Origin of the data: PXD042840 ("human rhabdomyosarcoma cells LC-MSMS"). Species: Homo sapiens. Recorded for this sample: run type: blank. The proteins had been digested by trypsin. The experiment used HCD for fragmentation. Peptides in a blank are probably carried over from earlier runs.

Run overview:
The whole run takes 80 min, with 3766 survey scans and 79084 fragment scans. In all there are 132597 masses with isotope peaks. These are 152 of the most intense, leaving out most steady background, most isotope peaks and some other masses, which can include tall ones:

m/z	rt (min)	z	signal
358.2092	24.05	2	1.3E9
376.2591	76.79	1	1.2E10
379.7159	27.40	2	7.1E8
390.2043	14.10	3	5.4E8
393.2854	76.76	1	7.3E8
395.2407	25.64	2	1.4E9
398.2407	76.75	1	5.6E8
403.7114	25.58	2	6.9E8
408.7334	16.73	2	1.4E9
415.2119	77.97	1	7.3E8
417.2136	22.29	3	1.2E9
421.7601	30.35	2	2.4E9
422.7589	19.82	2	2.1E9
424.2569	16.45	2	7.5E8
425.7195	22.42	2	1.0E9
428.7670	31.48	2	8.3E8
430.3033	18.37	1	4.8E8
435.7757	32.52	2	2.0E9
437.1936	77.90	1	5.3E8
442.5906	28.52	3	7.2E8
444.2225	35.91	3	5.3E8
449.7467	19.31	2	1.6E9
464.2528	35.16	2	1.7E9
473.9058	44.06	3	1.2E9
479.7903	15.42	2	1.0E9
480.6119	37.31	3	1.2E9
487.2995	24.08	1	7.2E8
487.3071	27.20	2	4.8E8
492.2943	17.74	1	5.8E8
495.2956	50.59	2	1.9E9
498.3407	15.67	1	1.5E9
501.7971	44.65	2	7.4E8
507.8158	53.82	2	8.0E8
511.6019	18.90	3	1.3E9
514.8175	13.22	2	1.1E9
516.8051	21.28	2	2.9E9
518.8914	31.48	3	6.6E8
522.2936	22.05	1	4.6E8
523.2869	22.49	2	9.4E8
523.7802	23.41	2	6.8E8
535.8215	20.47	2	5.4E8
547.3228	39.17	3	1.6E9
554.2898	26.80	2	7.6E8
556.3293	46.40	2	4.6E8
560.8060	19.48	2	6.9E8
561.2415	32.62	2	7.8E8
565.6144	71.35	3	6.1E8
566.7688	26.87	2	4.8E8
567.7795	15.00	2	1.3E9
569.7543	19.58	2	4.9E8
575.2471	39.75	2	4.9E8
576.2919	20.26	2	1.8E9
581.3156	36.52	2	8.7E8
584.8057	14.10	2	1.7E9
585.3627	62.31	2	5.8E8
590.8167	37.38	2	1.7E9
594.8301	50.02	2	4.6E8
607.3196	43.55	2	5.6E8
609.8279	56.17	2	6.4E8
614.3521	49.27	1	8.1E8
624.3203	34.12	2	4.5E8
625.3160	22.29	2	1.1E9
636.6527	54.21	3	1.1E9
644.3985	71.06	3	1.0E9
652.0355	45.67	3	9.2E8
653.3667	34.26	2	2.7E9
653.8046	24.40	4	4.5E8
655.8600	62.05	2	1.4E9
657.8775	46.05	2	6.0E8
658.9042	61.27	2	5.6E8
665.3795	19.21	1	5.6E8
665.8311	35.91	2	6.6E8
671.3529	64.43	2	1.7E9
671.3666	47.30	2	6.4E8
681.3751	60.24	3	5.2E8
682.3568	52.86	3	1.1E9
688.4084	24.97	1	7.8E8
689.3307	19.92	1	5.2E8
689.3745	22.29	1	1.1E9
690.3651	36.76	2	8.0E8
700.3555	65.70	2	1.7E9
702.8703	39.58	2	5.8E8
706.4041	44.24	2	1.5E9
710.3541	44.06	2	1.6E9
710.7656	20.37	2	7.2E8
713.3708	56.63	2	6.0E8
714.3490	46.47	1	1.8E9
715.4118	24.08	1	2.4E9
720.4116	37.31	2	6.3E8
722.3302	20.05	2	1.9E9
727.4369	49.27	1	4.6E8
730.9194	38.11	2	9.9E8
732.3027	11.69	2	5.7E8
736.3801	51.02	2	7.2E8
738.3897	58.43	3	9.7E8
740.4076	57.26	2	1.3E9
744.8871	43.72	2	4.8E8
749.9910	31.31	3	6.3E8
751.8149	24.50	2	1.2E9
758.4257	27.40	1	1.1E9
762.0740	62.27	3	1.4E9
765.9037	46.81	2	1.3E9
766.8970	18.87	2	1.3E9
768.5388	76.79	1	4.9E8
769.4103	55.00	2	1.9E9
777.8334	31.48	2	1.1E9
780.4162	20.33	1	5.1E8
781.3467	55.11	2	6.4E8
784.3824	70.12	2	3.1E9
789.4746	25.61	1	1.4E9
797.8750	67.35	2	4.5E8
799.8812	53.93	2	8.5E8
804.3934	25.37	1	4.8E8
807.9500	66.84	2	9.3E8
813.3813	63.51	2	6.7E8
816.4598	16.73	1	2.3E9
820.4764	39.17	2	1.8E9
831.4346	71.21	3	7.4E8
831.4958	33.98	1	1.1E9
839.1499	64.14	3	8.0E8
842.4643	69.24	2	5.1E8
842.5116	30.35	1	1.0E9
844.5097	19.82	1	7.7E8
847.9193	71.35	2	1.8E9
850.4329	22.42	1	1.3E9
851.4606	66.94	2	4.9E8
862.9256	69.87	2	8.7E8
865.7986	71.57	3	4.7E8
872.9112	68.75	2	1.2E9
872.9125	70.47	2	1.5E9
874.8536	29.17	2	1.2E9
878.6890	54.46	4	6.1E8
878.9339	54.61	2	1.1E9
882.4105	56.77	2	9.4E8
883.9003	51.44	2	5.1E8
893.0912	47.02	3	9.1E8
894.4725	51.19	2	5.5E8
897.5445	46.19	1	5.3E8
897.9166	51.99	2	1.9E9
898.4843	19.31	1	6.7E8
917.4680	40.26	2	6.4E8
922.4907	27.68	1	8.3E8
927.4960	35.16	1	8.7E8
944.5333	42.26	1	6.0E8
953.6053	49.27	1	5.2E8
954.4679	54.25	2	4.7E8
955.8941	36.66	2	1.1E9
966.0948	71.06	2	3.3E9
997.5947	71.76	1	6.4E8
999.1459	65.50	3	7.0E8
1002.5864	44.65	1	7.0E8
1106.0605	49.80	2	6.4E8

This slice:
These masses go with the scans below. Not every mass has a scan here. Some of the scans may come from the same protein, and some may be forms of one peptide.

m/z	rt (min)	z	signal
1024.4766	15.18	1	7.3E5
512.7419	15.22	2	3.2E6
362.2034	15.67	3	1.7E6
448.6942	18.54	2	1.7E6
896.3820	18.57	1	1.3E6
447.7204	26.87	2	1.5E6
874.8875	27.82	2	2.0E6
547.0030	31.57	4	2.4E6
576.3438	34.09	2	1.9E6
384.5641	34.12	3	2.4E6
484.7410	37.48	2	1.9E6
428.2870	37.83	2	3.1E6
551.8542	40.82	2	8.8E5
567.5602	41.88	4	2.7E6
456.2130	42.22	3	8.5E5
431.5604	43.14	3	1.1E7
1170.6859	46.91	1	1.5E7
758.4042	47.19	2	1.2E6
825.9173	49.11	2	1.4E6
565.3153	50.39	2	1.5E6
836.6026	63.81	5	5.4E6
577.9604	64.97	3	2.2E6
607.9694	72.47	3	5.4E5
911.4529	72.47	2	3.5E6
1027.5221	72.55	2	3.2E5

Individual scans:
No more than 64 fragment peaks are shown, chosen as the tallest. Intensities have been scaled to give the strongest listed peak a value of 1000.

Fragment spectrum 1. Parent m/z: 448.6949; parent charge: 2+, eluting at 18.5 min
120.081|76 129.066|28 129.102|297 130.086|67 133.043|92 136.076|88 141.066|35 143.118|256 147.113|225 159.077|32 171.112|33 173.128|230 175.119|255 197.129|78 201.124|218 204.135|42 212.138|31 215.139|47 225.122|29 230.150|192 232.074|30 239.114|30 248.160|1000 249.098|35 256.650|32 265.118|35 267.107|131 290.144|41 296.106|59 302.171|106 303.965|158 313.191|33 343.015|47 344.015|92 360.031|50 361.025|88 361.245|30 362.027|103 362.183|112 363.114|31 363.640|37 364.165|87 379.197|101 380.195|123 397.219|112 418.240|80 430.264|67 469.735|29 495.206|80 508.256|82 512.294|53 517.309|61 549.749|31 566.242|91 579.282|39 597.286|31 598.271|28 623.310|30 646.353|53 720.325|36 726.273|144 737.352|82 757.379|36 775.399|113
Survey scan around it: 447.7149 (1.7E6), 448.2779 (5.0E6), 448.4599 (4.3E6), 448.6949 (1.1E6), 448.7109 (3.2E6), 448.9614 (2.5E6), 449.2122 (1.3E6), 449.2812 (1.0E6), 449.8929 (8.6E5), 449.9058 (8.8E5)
ID: GIC[Carbamidomethyl]AMC[Carbamidomethyl]GK (0.99)
Source protein: Cysteine-rich PDZ-binding protein (CRIPT, Q9P021)
Peak assignments: 129.102 [y1-H2O] | 130.086 [y1-NH3] | 133.043 [C(cam) immonium] | 143.118 [a2] | 147.113 [y1] | 171.112 [b2] | 204.135 [y2] | 363.640 [y6^2] | 364.165 [y3] | 495.206 [y4] | 566.242 [y5] | 726.273 [y6]
Another precursor seems to contribute: HELQANC[Carbamidomethyl]YEEVKDR [z=4] - 175.119 [y1] | 267.107 [b2] | 290.144 [y2] | 380.195 [b3] | 418.240 [y3] | 517.309 [y4] | 646.353 [y5] | 775.399 [y6]

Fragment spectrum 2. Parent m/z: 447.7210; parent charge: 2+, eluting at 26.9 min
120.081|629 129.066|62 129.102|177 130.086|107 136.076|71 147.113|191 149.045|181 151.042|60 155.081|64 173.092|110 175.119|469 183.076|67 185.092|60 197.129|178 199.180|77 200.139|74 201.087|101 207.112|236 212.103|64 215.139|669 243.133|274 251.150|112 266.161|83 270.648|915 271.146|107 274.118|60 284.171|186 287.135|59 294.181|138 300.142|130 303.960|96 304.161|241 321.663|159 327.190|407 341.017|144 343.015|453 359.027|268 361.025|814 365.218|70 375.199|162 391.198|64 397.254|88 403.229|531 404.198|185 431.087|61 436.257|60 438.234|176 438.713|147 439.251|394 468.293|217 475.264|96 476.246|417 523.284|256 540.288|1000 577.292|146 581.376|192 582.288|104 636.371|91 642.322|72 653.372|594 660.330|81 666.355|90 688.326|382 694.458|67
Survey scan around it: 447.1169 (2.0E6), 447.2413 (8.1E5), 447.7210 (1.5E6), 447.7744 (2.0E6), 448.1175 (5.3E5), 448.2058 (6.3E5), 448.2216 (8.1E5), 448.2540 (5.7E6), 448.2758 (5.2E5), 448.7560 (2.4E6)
ID: unidentified

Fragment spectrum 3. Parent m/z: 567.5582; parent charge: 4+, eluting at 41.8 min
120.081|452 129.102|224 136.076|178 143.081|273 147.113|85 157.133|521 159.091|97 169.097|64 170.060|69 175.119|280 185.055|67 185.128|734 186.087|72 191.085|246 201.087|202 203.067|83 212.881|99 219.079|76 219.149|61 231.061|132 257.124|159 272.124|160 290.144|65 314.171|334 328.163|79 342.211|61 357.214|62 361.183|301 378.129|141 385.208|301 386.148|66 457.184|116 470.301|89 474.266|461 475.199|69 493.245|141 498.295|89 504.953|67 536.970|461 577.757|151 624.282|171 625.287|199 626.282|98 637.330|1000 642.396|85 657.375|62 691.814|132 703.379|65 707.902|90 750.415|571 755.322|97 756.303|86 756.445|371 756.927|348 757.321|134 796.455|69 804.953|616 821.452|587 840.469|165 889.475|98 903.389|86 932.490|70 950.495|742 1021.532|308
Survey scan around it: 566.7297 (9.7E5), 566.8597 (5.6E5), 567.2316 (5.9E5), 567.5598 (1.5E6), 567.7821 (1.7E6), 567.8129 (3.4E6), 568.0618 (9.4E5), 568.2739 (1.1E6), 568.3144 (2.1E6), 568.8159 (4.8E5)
ID: SMGGAAIAPPTSLVEKDKELPR (0.90)
Source protein: Splicing factor 45 (RBM17, Q96I25)
Peak assignments: 175.119 [y1] | 191.085 [a2] | 219.079 [b2] | 386.148 [b5-H2O] | 457.184 [b6-H2O] | 475.199 [b6] | 536.970 [y14^3] | 642.396 [y5] | 657.375 [y11^2] | 707.902 [y12^2] | 804.953 [y14^2] | 840.469 [y15^2]
Another precursor seems to contribute: DDFMMGASMK [z=2] - 147.113 [y1] | 231.061 [b2] | 378.129 [b3] | 493.245 [y5] | 624.282 [y6] | 755.322 [y7]

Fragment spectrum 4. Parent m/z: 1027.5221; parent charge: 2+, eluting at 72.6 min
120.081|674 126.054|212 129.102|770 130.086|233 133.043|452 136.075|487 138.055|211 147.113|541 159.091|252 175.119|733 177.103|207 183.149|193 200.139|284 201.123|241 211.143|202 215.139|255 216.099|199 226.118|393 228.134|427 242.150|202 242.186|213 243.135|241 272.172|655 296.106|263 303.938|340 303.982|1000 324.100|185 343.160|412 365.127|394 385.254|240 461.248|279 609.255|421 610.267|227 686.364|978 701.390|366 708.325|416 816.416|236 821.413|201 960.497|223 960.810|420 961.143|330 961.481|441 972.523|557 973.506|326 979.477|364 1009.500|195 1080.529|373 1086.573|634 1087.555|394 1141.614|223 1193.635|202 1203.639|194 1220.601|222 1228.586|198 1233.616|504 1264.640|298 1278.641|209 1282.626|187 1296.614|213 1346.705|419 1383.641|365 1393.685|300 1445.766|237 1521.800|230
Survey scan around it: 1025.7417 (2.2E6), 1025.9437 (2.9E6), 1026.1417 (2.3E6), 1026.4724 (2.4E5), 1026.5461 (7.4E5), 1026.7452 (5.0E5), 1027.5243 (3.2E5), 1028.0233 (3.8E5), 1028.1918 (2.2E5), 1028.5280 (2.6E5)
ID: IKSC[Trioxidation]EVLFNPFDDIIPR (0.85) / another sequence or form (0.15)
Source protein: Spliceosome-associated protein CWC27 homolog (CWC27, Q6UX04)
Peak assignments: 120.081 [F immonium] | 175.119 [y1] | 242.186 [b2] | 272.172 [y2] | 385.254 [y3] | 609.255 [b5] | 708.325 [b6] | 821.413 [b7] | 972.523 [y8] | 1086.573 [y9] | 1233.616 [y10] | 1346.705 [y11] | 1445.766 [y12]

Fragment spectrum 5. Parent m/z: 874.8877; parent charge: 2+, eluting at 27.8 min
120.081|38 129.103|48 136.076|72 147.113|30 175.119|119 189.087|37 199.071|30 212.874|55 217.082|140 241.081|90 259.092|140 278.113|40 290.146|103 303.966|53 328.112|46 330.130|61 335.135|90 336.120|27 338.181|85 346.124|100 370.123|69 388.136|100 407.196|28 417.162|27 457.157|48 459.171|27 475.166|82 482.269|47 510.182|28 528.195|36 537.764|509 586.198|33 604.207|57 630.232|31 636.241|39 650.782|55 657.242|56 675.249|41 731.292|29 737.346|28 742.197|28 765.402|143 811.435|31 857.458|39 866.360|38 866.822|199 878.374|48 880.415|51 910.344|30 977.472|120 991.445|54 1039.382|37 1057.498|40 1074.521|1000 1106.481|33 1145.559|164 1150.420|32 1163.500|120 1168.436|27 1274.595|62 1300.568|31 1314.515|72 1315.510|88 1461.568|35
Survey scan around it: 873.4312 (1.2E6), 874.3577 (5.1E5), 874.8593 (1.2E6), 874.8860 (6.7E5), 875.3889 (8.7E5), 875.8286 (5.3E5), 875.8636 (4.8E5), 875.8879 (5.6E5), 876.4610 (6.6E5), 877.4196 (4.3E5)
ID: SEEEEAPPDGAVAEYR (0.99)
Source protein: Spliceosome-associated protein CWC27 homolog (CWC27, Q6UX04)
Peak assignments: 136.076 [Y immonium] | 175.119 [y1] | 189.087 [a2] | 199.071 [b2-H2O] | 217.082 [b2] | 241.081 [internal-EE-H2O] | 259.092 [internal-EE] | 328.112 [b3-H2O] | 330.130 [internal-EEA] | 338.181 [y2] | 346.124 [b3] | 370.123 [internal-EEE-H2O] | 388.136 [internal-EEE] | 457.157 [b4-H2O] | 459.171 [internal-EEEA] | 475.166 [b4] | 537.764 [y10^2] | 586.198 [b5-H2O] | 604.207 [b5] | 657.242 [b6-H2O] | 675.249 [b6] | 866.360 [precursor-NH3^2] | 880.415 [y8] | 977.472 [y9] | 1057.498 [y10-NH3] | 1074.521 [y10] | 1145.559 [y11] | 1274.595 [y12]
Another precursor seems to contribute: YNGVFQEC[Carbamidomethyl]C[Carbamidomethyl]QAEDK [z=2] - 147.113 [y1] | 278.113 [b2] | 335.135 [b3] | 910.344 [y7] | 1039.382 [y8] | 1314.515 [y10]

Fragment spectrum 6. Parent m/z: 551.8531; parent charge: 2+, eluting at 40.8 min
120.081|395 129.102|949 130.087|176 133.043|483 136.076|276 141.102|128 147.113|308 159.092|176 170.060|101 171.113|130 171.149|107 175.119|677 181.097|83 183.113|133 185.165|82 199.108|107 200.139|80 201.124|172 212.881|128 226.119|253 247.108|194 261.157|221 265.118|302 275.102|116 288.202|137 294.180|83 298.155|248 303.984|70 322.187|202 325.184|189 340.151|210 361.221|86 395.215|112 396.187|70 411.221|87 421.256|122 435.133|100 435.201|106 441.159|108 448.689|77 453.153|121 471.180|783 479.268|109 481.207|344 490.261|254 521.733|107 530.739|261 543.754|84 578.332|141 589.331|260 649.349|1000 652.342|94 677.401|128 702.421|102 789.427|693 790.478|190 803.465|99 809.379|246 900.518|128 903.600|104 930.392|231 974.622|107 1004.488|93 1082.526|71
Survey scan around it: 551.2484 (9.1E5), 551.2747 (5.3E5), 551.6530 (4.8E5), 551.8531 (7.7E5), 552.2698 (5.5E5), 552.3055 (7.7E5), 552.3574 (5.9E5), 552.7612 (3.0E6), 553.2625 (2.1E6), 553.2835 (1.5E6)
ID: KAILVVFANK (0.90)
Source protein: ADP-ribosylation factor-like protein 1 (ARL1, P40616)
Peak assignments: 120.081 [F immonium] | 129.102 [y1-H2O] | 130.087 [y1-NH3] | 147.113 [y1] | 183.113 [b2-NH3] | 200.139 [b2] | 261.157 [y2] | 479.268 [y4] | 578.332 [y5] | 677.401 [y6] | 790.478 [y7] | 974.622 [y9]

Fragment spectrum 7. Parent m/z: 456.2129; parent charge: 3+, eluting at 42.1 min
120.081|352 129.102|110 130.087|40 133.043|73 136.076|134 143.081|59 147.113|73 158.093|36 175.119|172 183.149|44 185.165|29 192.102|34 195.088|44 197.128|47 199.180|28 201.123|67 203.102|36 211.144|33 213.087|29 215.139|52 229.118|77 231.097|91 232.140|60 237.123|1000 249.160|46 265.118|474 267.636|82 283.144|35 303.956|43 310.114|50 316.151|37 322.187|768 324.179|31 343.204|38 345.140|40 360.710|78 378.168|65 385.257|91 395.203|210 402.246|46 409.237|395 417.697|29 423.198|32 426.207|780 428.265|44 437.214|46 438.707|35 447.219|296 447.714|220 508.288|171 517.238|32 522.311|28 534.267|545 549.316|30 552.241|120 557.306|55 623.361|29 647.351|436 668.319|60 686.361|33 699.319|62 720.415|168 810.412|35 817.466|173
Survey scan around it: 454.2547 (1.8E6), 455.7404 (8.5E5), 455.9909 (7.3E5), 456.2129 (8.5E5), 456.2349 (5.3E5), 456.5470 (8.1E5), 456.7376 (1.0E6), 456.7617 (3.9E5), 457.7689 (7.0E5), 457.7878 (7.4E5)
ID: GHDLEFC[Carbamidomethyl]LYGR (0.99)
Source protein: Sortilin (SORT1, Q99523)
Peak assignments: 120.081 [F immonium] | 133.043 [C(cam) immonium] | 136.076 [Y immonium] | 158.093 [y1-NH3] | 175.119 [y1] | 195.088 [b2] | 232.140 [y2] | 310.114 [b3] | 395.203 [y3] | 423.198 [b4] | 508.288 [y4] | 552.241 [b5] | 668.319 [y5]

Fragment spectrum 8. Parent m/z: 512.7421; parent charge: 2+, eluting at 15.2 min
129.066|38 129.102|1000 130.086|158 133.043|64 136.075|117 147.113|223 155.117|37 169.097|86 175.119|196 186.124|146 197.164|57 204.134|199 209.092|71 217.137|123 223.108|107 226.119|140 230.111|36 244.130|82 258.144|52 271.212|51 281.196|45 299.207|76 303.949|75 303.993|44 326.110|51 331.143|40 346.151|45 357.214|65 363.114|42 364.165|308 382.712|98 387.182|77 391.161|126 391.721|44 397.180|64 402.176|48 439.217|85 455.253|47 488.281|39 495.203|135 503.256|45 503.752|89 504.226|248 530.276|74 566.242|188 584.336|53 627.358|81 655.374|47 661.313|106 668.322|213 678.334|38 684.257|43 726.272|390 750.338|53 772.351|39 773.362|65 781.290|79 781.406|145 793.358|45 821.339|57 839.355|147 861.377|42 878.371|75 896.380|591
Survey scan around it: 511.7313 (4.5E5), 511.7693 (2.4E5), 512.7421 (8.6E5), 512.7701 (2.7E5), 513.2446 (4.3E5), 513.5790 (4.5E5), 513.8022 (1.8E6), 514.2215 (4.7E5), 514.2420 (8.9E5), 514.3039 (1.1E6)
Against scan 1, this peptide measures about 128.09 Da heavier. Recurring here: that scan's y1, y2, y3, y4, y5 and y6. Moved by the same mass: that scan's b2 to 299.207 (b3 here).
ID: KGIC[Carbamidomethyl]AMC[Carbamidomethyl]GK (0.99)
Source protein: Cysteine-rich PDZ-binding protein (CRIPT, Q9P021)
Peak assignments: 129.102 [y1-H2O] | 130.086 [y1-NH3] | 133.043 [C(cam) immonium] | 147.113 [y1] | 169.097 [b2-NH3] | 186.124 [b2] | 204.134 [y2] | 271.212 [a3] | 281.196 [b3-H2O] | 299.207 [b3] | 331.143 [internal-GIC[Carbamidomethyl]] | 346.151 [y3-H2O] | 363.114 [internal-C[Carbamidomethyl]AM] | 364.165 [y3] | 402.176 [b7-H2O^2] | 495.203 [y4] | 504.226 [precursor-NH3^2] | 530.276 [b5] | 566.242 [y5] | 661.313 [b6] | 726.272 [y6] | 821.339 [b7] | 839.355 [y7] | 878.371 [b8] | 896.380 [y8]

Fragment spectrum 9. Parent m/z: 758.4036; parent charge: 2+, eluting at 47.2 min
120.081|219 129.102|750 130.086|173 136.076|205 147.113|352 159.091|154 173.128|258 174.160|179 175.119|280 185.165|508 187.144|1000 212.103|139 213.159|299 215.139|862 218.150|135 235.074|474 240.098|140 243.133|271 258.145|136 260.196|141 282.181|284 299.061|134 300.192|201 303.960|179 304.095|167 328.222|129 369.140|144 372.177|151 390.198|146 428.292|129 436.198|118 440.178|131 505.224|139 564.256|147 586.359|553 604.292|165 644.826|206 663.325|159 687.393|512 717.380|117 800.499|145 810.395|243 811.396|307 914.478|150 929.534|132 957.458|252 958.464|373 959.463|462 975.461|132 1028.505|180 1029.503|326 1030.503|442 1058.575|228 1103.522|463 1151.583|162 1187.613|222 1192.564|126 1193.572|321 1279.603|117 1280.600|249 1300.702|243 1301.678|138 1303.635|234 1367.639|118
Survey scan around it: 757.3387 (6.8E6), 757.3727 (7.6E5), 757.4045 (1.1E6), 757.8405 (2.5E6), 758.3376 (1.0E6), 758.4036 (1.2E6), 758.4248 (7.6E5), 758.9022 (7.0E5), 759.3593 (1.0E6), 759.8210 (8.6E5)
ID: LVSIGAEEIVDGN[Deamidated]AK (0.95)
Source protein: Alpha-actinin-4 (ACTN4, O43707)
Peak assignments: 129.102 [y1-H2O] | 130.086 [y1-NH3] | 147.113 [y1] | 185.165 [a2] | 213.159 [b2] | 218.150 [y2] | 258.145 [internal-SIG] | 282.181 [b3-H2O] | 300.192 [b3] | 372.177 [internal-EEI] | 390.198 [y4] | 505.224 [y5] | 604.292 [y6] | 717.380 [y7] | 957.458 [y9-H2O] | 975.461 [y9] | 1103.522 [y11] | 1303.635 [y13]

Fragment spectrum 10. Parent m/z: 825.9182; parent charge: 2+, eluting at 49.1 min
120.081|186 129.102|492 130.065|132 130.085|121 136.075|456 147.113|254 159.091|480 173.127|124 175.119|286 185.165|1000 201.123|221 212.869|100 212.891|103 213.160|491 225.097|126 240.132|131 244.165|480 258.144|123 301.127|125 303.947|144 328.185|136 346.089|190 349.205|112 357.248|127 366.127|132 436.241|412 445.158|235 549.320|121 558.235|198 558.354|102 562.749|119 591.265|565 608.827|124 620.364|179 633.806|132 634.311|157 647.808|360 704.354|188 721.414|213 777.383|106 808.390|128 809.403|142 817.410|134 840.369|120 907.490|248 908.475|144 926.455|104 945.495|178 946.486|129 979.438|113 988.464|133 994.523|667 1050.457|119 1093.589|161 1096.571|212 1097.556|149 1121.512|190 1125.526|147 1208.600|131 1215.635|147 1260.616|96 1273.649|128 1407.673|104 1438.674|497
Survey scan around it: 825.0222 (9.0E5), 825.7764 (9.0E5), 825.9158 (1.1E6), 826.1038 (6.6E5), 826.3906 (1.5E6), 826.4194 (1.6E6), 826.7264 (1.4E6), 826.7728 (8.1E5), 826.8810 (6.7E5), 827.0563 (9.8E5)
ID: IVDDDVSWTAISTTK (0.99)
Source protein: BUD13 homolog (BUD13, Q9BRD0)
Peak assignments: 129.102 [y1-H2O] | 130.085 [y1-NH3] | 147.113 [y1] | 159.091 [W immonium] | 173.127 [internal-IS-CO] | 185.165 [a2] | 201.123 [internal-IS] | 213.160 [b2] | 328.185 [b3] | 346.089 [internal-DDD] | 349.205 [y3] | 436.241 [y4] | 445.158 [internal-VDDD] | 549.320 [y5] | 558.235 [b5] | 620.364 [y6] | 721.414 [y7] | 817.410 [precursor-NH3^2] | 907.490 [y8] | 994.523 [y9] | 1093.589 [y10] | 1208.600 [y11] | 1438.674 [y13]

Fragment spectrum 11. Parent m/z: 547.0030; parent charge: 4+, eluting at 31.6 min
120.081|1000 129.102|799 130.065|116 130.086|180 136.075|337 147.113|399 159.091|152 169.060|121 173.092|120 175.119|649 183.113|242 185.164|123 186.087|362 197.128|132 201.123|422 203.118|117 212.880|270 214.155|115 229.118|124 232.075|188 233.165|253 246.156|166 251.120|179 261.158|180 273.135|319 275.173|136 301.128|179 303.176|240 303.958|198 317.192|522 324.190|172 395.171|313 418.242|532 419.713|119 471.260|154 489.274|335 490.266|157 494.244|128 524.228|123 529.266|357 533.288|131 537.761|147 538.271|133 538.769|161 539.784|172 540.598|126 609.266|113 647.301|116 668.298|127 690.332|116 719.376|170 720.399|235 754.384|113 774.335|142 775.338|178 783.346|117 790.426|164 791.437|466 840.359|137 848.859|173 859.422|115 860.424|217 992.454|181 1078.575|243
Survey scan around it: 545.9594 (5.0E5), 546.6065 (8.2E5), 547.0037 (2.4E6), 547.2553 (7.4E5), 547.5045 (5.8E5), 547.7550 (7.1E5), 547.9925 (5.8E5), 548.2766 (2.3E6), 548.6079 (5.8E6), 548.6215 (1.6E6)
ID: EVIFMSDKYHDSDEATAAR (0.90)
Source protein: Deoxycytidylate deaminase (DCTD, P32321)
Peak assignments: 120.081 [F immonium] | 136.075 [Y immonium] | 175.119 [y1] | 201.123 [a2] | 229.118 [b2] | 246.156 [y2] | 317.192 [y3] | 324.190 [b3-H2O] | 418.242 [y4] | 471.260 [b4-H2O] | 489.274 [b4] | 609.266 [y11-H2O^2] | 774.335 [y14-H2O^2] | 775.338 [b13-H2O^2] | 783.346 [y14^2] | 840.359 [b14-NH3^2] | 848.859 [b14^2]

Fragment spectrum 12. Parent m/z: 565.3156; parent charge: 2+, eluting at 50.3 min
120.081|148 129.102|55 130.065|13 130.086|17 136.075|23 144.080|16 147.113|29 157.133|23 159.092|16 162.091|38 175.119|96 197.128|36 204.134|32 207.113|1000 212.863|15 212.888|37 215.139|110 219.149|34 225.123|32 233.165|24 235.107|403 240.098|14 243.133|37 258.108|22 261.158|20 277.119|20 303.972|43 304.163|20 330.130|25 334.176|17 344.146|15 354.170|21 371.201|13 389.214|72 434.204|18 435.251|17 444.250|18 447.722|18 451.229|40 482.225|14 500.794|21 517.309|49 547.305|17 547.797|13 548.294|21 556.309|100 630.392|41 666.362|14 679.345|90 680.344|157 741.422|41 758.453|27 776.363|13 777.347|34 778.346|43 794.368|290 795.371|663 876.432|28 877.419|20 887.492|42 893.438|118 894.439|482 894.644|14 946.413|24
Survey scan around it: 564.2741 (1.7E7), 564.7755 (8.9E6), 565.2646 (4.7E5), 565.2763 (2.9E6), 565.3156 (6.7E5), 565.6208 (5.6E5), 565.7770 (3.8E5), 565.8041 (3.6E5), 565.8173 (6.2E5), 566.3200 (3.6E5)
ID: EIIQEKQNK (0.90)
Source protein: Vitamin K-dependent protein S (PROS1, P07225)
Peak assignments: 129.102 [y1-H2O] | 130.086 [y1-NH3] | 147.113 [y1] | 215.139 [a2] | 225.123 [b2-H2O] | 243.133 [b2] | 261.158 [y2] | 371.201 [y3-H2O] | 389.214 [y3] | 435.251 [y7-H2O^2] | 444.250 [y7^2] | 500.794 [y8^2] | 517.309 [y4] | 556.309 [precursor-H2O^2] | 741.422 [b6] | 887.492 [y7]

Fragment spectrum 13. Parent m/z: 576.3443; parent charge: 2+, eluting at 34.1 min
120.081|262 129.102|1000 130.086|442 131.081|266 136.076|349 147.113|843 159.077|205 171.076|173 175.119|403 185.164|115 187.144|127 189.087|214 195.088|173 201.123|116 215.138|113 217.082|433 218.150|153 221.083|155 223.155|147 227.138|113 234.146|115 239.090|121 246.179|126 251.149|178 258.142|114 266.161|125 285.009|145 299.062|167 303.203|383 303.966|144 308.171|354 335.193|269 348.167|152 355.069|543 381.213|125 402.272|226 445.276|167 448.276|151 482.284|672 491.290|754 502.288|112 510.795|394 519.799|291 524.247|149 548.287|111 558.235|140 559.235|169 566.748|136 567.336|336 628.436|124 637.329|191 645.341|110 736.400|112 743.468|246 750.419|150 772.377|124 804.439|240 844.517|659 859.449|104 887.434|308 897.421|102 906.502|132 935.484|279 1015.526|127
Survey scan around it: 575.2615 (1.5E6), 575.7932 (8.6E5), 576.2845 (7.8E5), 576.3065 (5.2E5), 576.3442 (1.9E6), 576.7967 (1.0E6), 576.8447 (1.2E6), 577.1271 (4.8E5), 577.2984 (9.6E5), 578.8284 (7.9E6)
ID: LGHTDILVGVK (0.99)
Source protein: Exosome complex component RRP42 (EXOSC7, Q15024)
Peak assignments: 129.102 [y1-H2O] | 130.086 [y1-NH3] | 147.113 [y1] | 189.087 [internal-TD-CO] | 195.088 [internal-GH] | 217.082 [internal-TD] | 246.179 [y2] | 303.203 [y3] | 308.171 [b3] | 402.272 [y4] | 482.284 [y9-H2O^2] | 491.290 [y9^2] | 510.795 [y10-H2O^2] | 519.799 [y10^2] | 524.247 [b5] | 567.336 [precursor-H2O^2] | 628.436 [y6] | 637.329 [b6] | 743.468 [y7] | 750.419 [b7] | 844.517 [y8] | 906.502 [b9]

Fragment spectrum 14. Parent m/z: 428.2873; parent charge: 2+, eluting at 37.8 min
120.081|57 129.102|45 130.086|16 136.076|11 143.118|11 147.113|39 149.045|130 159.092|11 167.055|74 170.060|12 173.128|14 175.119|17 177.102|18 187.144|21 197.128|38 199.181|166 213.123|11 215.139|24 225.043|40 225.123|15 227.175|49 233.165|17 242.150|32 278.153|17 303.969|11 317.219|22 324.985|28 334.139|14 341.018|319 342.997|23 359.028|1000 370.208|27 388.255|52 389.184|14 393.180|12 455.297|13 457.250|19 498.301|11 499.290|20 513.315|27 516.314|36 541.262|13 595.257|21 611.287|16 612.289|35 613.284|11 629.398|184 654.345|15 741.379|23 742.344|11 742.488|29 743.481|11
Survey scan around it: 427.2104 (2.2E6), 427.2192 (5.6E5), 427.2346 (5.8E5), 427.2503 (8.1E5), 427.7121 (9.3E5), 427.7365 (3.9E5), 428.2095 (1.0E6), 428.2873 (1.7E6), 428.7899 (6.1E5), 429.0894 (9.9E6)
ID: LIIQAGIK (0.99)
Source protein: Deoxycytidylate deaminase (DCTD, P32321)
Peak assignments: 129.102 [y1-H2O] | 130.086 [y1-NH3] | 147.113 [y1] | 199.181 [a2] | 227.175 [b2] | 242.150 [internal-AGI] | 317.219 [y3] | 370.208 [internal-IQAG] | 388.255 [y4] | 499.290 [y5-NH3] | 516.314 [y5] | 629.398 [y6] | 742.488 [y7]

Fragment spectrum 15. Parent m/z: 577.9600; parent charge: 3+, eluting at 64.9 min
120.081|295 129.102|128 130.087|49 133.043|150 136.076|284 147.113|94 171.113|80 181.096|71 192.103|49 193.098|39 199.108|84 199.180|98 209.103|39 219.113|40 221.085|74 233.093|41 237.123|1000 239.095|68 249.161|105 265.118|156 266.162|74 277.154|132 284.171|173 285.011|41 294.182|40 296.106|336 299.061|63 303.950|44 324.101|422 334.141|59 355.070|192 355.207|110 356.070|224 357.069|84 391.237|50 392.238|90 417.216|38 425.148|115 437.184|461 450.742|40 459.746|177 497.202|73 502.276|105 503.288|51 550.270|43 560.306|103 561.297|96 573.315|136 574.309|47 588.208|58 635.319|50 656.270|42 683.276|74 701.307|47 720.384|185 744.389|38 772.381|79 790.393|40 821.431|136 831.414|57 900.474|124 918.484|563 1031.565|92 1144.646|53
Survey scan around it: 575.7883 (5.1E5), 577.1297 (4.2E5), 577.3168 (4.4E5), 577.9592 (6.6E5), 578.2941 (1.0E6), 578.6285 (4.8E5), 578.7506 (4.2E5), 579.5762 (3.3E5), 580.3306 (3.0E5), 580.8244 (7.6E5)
ID: TYC[Carbamidomethyl]YLLPTFAFAHK (0.99)
Source protein: Pseudouridylate synthase 1 homolog (PUS1, Q9Y606)
Peak assignments: 120.081 [F immonium] | 129.102 [y1-H2O] | 130.087 [y1-NH3] | 133.043 [C(cam) immonium] | 136.076 [Y immonium] | 147.113 [y1] | 171.113 [internal-PT-CO] | 181.096 [internal-PT-H2O] | 199.108 [internal-PT] | 209.103 [internal-AH] | 219.113 [internal-FA] | 237.123 [a2] | 249.161 [internal-YL-CO] | 265.118 [b2] | 266.162 [y2-H2O] | 277.154 [internal-YL] | 284.171 [y2] | 296.106 [internal-YC[Carbamidomethyl]-CO] | 324.101 [internal-YC[Carbamidomethyl]] | 355.207 [y3] | 417.216 [internal-PTFA] | 425.148 [b3] | 437.184 [internal-C[Carbamidomethyl]YL] | 450.742 [y8-H2O^2] | 459.746 [y8^2] | 502.276 [y4] | 550.270 [internal-C[Carbamidomethyl]YLL] | 573.315 [y5] | 588.208 [b4] | 635.319 [internal-PTFAFA] | 683.276 [b5-H2O] | 720.384 [y6] | 821.431 [y7] | 900.474 [y8-H2O] | 918.484 [y8] | 1031.565 [y9] | 1144.646 [y10]

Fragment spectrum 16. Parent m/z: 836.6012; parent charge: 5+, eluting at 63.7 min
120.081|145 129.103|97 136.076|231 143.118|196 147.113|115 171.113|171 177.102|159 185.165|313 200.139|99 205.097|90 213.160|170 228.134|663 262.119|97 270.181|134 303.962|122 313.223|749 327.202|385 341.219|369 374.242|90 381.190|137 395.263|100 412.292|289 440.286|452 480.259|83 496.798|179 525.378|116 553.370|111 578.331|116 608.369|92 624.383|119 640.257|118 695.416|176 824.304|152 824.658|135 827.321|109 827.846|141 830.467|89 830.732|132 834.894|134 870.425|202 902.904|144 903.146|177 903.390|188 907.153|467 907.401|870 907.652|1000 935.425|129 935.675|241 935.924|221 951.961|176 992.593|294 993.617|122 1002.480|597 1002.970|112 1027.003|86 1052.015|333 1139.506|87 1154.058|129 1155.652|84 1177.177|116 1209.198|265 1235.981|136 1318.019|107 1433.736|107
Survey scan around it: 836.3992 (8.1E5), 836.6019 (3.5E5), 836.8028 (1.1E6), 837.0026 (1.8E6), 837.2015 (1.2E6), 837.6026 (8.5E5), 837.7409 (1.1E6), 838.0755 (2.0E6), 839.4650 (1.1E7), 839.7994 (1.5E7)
ID: LGGIVLPNDGQC[Carbamidomethyl]HLENNMYTMSHYYDYPSIAHLVQK via the M+1 peak (0.80) / another sequence or form (0.20)
Source protein: Integrin beta-1 (ITGB1, P05556), if the peptide is right
Peak assignments: 129.103 [y1-H2O] | 136.076 [Y immonium] | 143.118 [a2] | 147.113 [y1] | 171.113 [b2] | 200.139 [a3] | 228.134 [b3] | 270.181 [internal-GIV] | 313.223 [a4] | 327.202 [internal-GGIV] | 341.219 [b4] | 374.242 [y3] | 412.292 [a5] | 440.286 [b5] | 496.798 [y9^2] | 525.378 [a6] | 553.370 [b6] | 578.331 [y10^2] | 624.383 [y5] | 695.416 [y6] | 992.593 [y9] | 1027.003 [y17^2] | 1155.652 [y10] | 1209.198 [y30^3] | 1433.736 [y12]

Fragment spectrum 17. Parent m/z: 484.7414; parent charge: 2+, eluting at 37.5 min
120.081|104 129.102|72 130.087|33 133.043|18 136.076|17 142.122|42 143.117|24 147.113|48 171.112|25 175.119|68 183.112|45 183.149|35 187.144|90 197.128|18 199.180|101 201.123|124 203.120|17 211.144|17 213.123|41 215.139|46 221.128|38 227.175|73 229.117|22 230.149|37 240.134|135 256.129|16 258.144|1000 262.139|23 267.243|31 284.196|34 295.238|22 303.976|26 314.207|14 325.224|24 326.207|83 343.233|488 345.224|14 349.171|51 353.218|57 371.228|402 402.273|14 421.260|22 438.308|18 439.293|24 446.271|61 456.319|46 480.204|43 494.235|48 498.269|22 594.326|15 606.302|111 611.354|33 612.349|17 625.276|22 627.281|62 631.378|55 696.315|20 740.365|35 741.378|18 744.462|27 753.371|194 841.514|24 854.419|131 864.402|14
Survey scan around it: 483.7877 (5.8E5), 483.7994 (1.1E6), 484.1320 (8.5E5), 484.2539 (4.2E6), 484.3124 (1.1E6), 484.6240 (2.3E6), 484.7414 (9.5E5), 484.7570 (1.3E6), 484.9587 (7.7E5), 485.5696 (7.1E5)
ID: EVIFMSDK (0.90)
Source protein: Deoxycytidylate deaminase (DCTD, P32321)
Peak assignments: 120.081 [F immonium] | 129.102 [y1-H2O] | 130.087 [y1-NH3] | 147.113 [y1] | 201.123 [a2] | 229.117 [b2] | 262.139 [y2] | 314.207 [a3] | 349.171 [y3] | 627.281 [y5] | 740.365 [y6]

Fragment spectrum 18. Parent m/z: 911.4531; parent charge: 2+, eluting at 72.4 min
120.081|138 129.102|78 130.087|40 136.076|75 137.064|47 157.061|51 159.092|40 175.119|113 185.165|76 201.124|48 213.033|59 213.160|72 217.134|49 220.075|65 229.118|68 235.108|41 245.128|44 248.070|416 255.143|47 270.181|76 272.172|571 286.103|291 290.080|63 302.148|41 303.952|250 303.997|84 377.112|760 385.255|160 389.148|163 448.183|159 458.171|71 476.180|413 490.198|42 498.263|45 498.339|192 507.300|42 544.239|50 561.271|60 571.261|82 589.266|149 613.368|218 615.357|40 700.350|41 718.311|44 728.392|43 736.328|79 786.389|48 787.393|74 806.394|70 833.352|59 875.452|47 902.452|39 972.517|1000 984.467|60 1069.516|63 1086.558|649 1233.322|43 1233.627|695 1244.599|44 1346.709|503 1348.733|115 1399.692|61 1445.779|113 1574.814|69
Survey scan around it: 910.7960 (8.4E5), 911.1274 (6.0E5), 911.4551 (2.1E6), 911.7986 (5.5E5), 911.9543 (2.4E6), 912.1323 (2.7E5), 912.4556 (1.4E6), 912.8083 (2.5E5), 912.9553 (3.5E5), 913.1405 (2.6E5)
Compared with scan 4, the neutral mass is about 232.14 Da lighter. Recurring here: scan 4's y1, y2, y3, y8, y9, y10, y11 and y12. Shifted by that mass: that scan's b5 to 377.112 (b3 here), b6 to 476.180 (b4 here), b7 to 589.266 (b5 here).
ID: SC[Carbamidomethyl]EVLFNPFDDIIPR (0.99)
Source protein: Spliceosome-associated protein CWC27 homolog (CWC27, Q6UX04)
Peak assignments: 120.081 [F immonium] | 175.119 [y1] | 185.165 [internal-VL-CO] | 201.124 [internal-EV-CO] | 213.160 [internal-VL] | 217.134 [internal-PF-CO] | 220.075 [a2] | 229.118 [internal-EV] | 245.128 [internal-PF] | 248.070 [b2] | 255.143 [y2-NH3] | 272.172 [y2] | 290.080 [internal-C[Carbamidomethyl]E] | 377.112 [b3] | 385.255 [y3] | 389.148 [internal-C[Carbamidomethyl]EV] | 448.183 [a4] | 458.171 [b4-H2O] | 476.180 [b4] | 498.339 [y4] | 561.271 [a5] | 589.266 [b5] | 613.368 [y5] | 728.392 [y6] | 736.328 [b6] | 833.352 [b7-NH3] | 972.517 [y8] | 1086.558 [y9] | 1233.627 [y10] | 1346.709 [y11] | 1445.779 [y12] | 1574.814 [y13]

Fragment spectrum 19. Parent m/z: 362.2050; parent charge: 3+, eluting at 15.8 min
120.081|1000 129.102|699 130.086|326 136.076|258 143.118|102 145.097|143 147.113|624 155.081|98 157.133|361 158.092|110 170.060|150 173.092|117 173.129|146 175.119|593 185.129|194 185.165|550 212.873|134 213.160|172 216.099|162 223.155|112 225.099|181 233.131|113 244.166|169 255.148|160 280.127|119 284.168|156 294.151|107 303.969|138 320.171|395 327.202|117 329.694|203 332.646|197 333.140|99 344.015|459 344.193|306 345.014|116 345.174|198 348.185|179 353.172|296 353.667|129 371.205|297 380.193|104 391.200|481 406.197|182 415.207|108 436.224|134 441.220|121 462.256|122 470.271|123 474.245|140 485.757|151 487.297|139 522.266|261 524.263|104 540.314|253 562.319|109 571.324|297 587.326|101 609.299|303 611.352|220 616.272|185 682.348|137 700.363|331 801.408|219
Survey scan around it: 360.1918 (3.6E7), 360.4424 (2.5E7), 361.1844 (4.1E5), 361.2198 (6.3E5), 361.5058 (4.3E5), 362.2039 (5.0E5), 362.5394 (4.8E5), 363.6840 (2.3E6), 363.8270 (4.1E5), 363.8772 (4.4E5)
ID: VLATETVSHK (0.99)
Source protein: RNA ligase 1 (RLIG1, Q8N999)
Peak assignments: 129.102 [y1-H2O] | 130.086 [y1-NH3] | 147.113 [y1] | 185.165 [a2] | 213.160 [b2] | 284.168 [y2] | 371.205 [y3] | 470.271 [y4] | 571.324 [y5] | 682.348 [y6-H2O] | 700.363 [y6] | 801.408 [y7]

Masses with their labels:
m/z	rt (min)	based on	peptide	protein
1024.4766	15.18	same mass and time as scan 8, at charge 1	KGIC[Carbamidomethyl]AMC[Carbamidomethyl]GK	CRIPT
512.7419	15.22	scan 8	KGIC[Carbamidomethyl]AMC[Carbamidomethyl]GK	CRIPT
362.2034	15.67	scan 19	VLATETVSHK	RLIG1
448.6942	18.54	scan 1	GIC[Carbamidomethyl]AMC[Carbamidomethyl]GK	CRIPT
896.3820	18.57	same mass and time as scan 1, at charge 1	GIC[Carbamidomethyl]AMC[Carbamidomethyl]GK	CRIPT
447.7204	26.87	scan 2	unknown	-
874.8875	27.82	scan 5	SEEEEAPPDGAVAEYR	CWC27
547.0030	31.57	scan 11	EVIFMSDKYHDSDEATAAR	DCTD
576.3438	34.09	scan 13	LGHTDILVGVK	EXOSC7
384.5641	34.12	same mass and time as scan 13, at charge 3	LGHTDILVGVK	EXOSC7
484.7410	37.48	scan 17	EVIFMSDK	DCTD
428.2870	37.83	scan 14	LIIQAGIK	DCTD
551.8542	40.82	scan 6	KAILVVFANK	ARL1
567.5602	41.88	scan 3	SMGGAAIAPPTSLVEKDKELPR	RBM17
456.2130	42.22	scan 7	GHDLEFC[Carbamidomethyl]LYGR	SORT1
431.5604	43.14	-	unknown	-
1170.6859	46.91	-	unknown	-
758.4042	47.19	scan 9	LVSIGAEEIVDGN[Deamidated]AK	ACTN4
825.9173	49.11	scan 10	IVDDDVSWTAISTTK	BUD13
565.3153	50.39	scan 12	EIIQEKQNK	PROS1
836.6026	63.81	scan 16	LGGIVLPNDGQC[Carbamidomethyl]HLENNMYTMSHYYDYPSIAHLVQK via the M+1 peak (uncertain)	ITGB1, if the peptide is right
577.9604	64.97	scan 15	TYC[Carbamidomethyl]YLLPTFAFAHK	PUS1
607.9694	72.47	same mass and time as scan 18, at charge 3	SC[Carbamidomethyl]EVLFNPFDDIIPR	CWC27
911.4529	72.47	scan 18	SC[Carbamidomethyl]EVLFNPFDDIIPR	CWC27
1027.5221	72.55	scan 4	IKSC[Trioxidation]EVLFNPFDDIIPR	CWC27

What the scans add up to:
- Scans 1 and 8: 2 peptides of Cysteine-rich PDZ-binding protein (CRIPT, Q9P021). These scans cover residues 80-88 of its 101 residues.
- Scans 4, 5 and 18: 3 peptides of Spliceosome-associated protein CWC27 homolog (CWC27, Q6UX04). These scans cover residues 161-177 and 346-361 of its 472 residues.
- Scans 11, 14 and 17: 3 peptides of Deoxycytidylate deaminase (DCTD, P32321). These scans cover residues 116-142 of its 178 residues.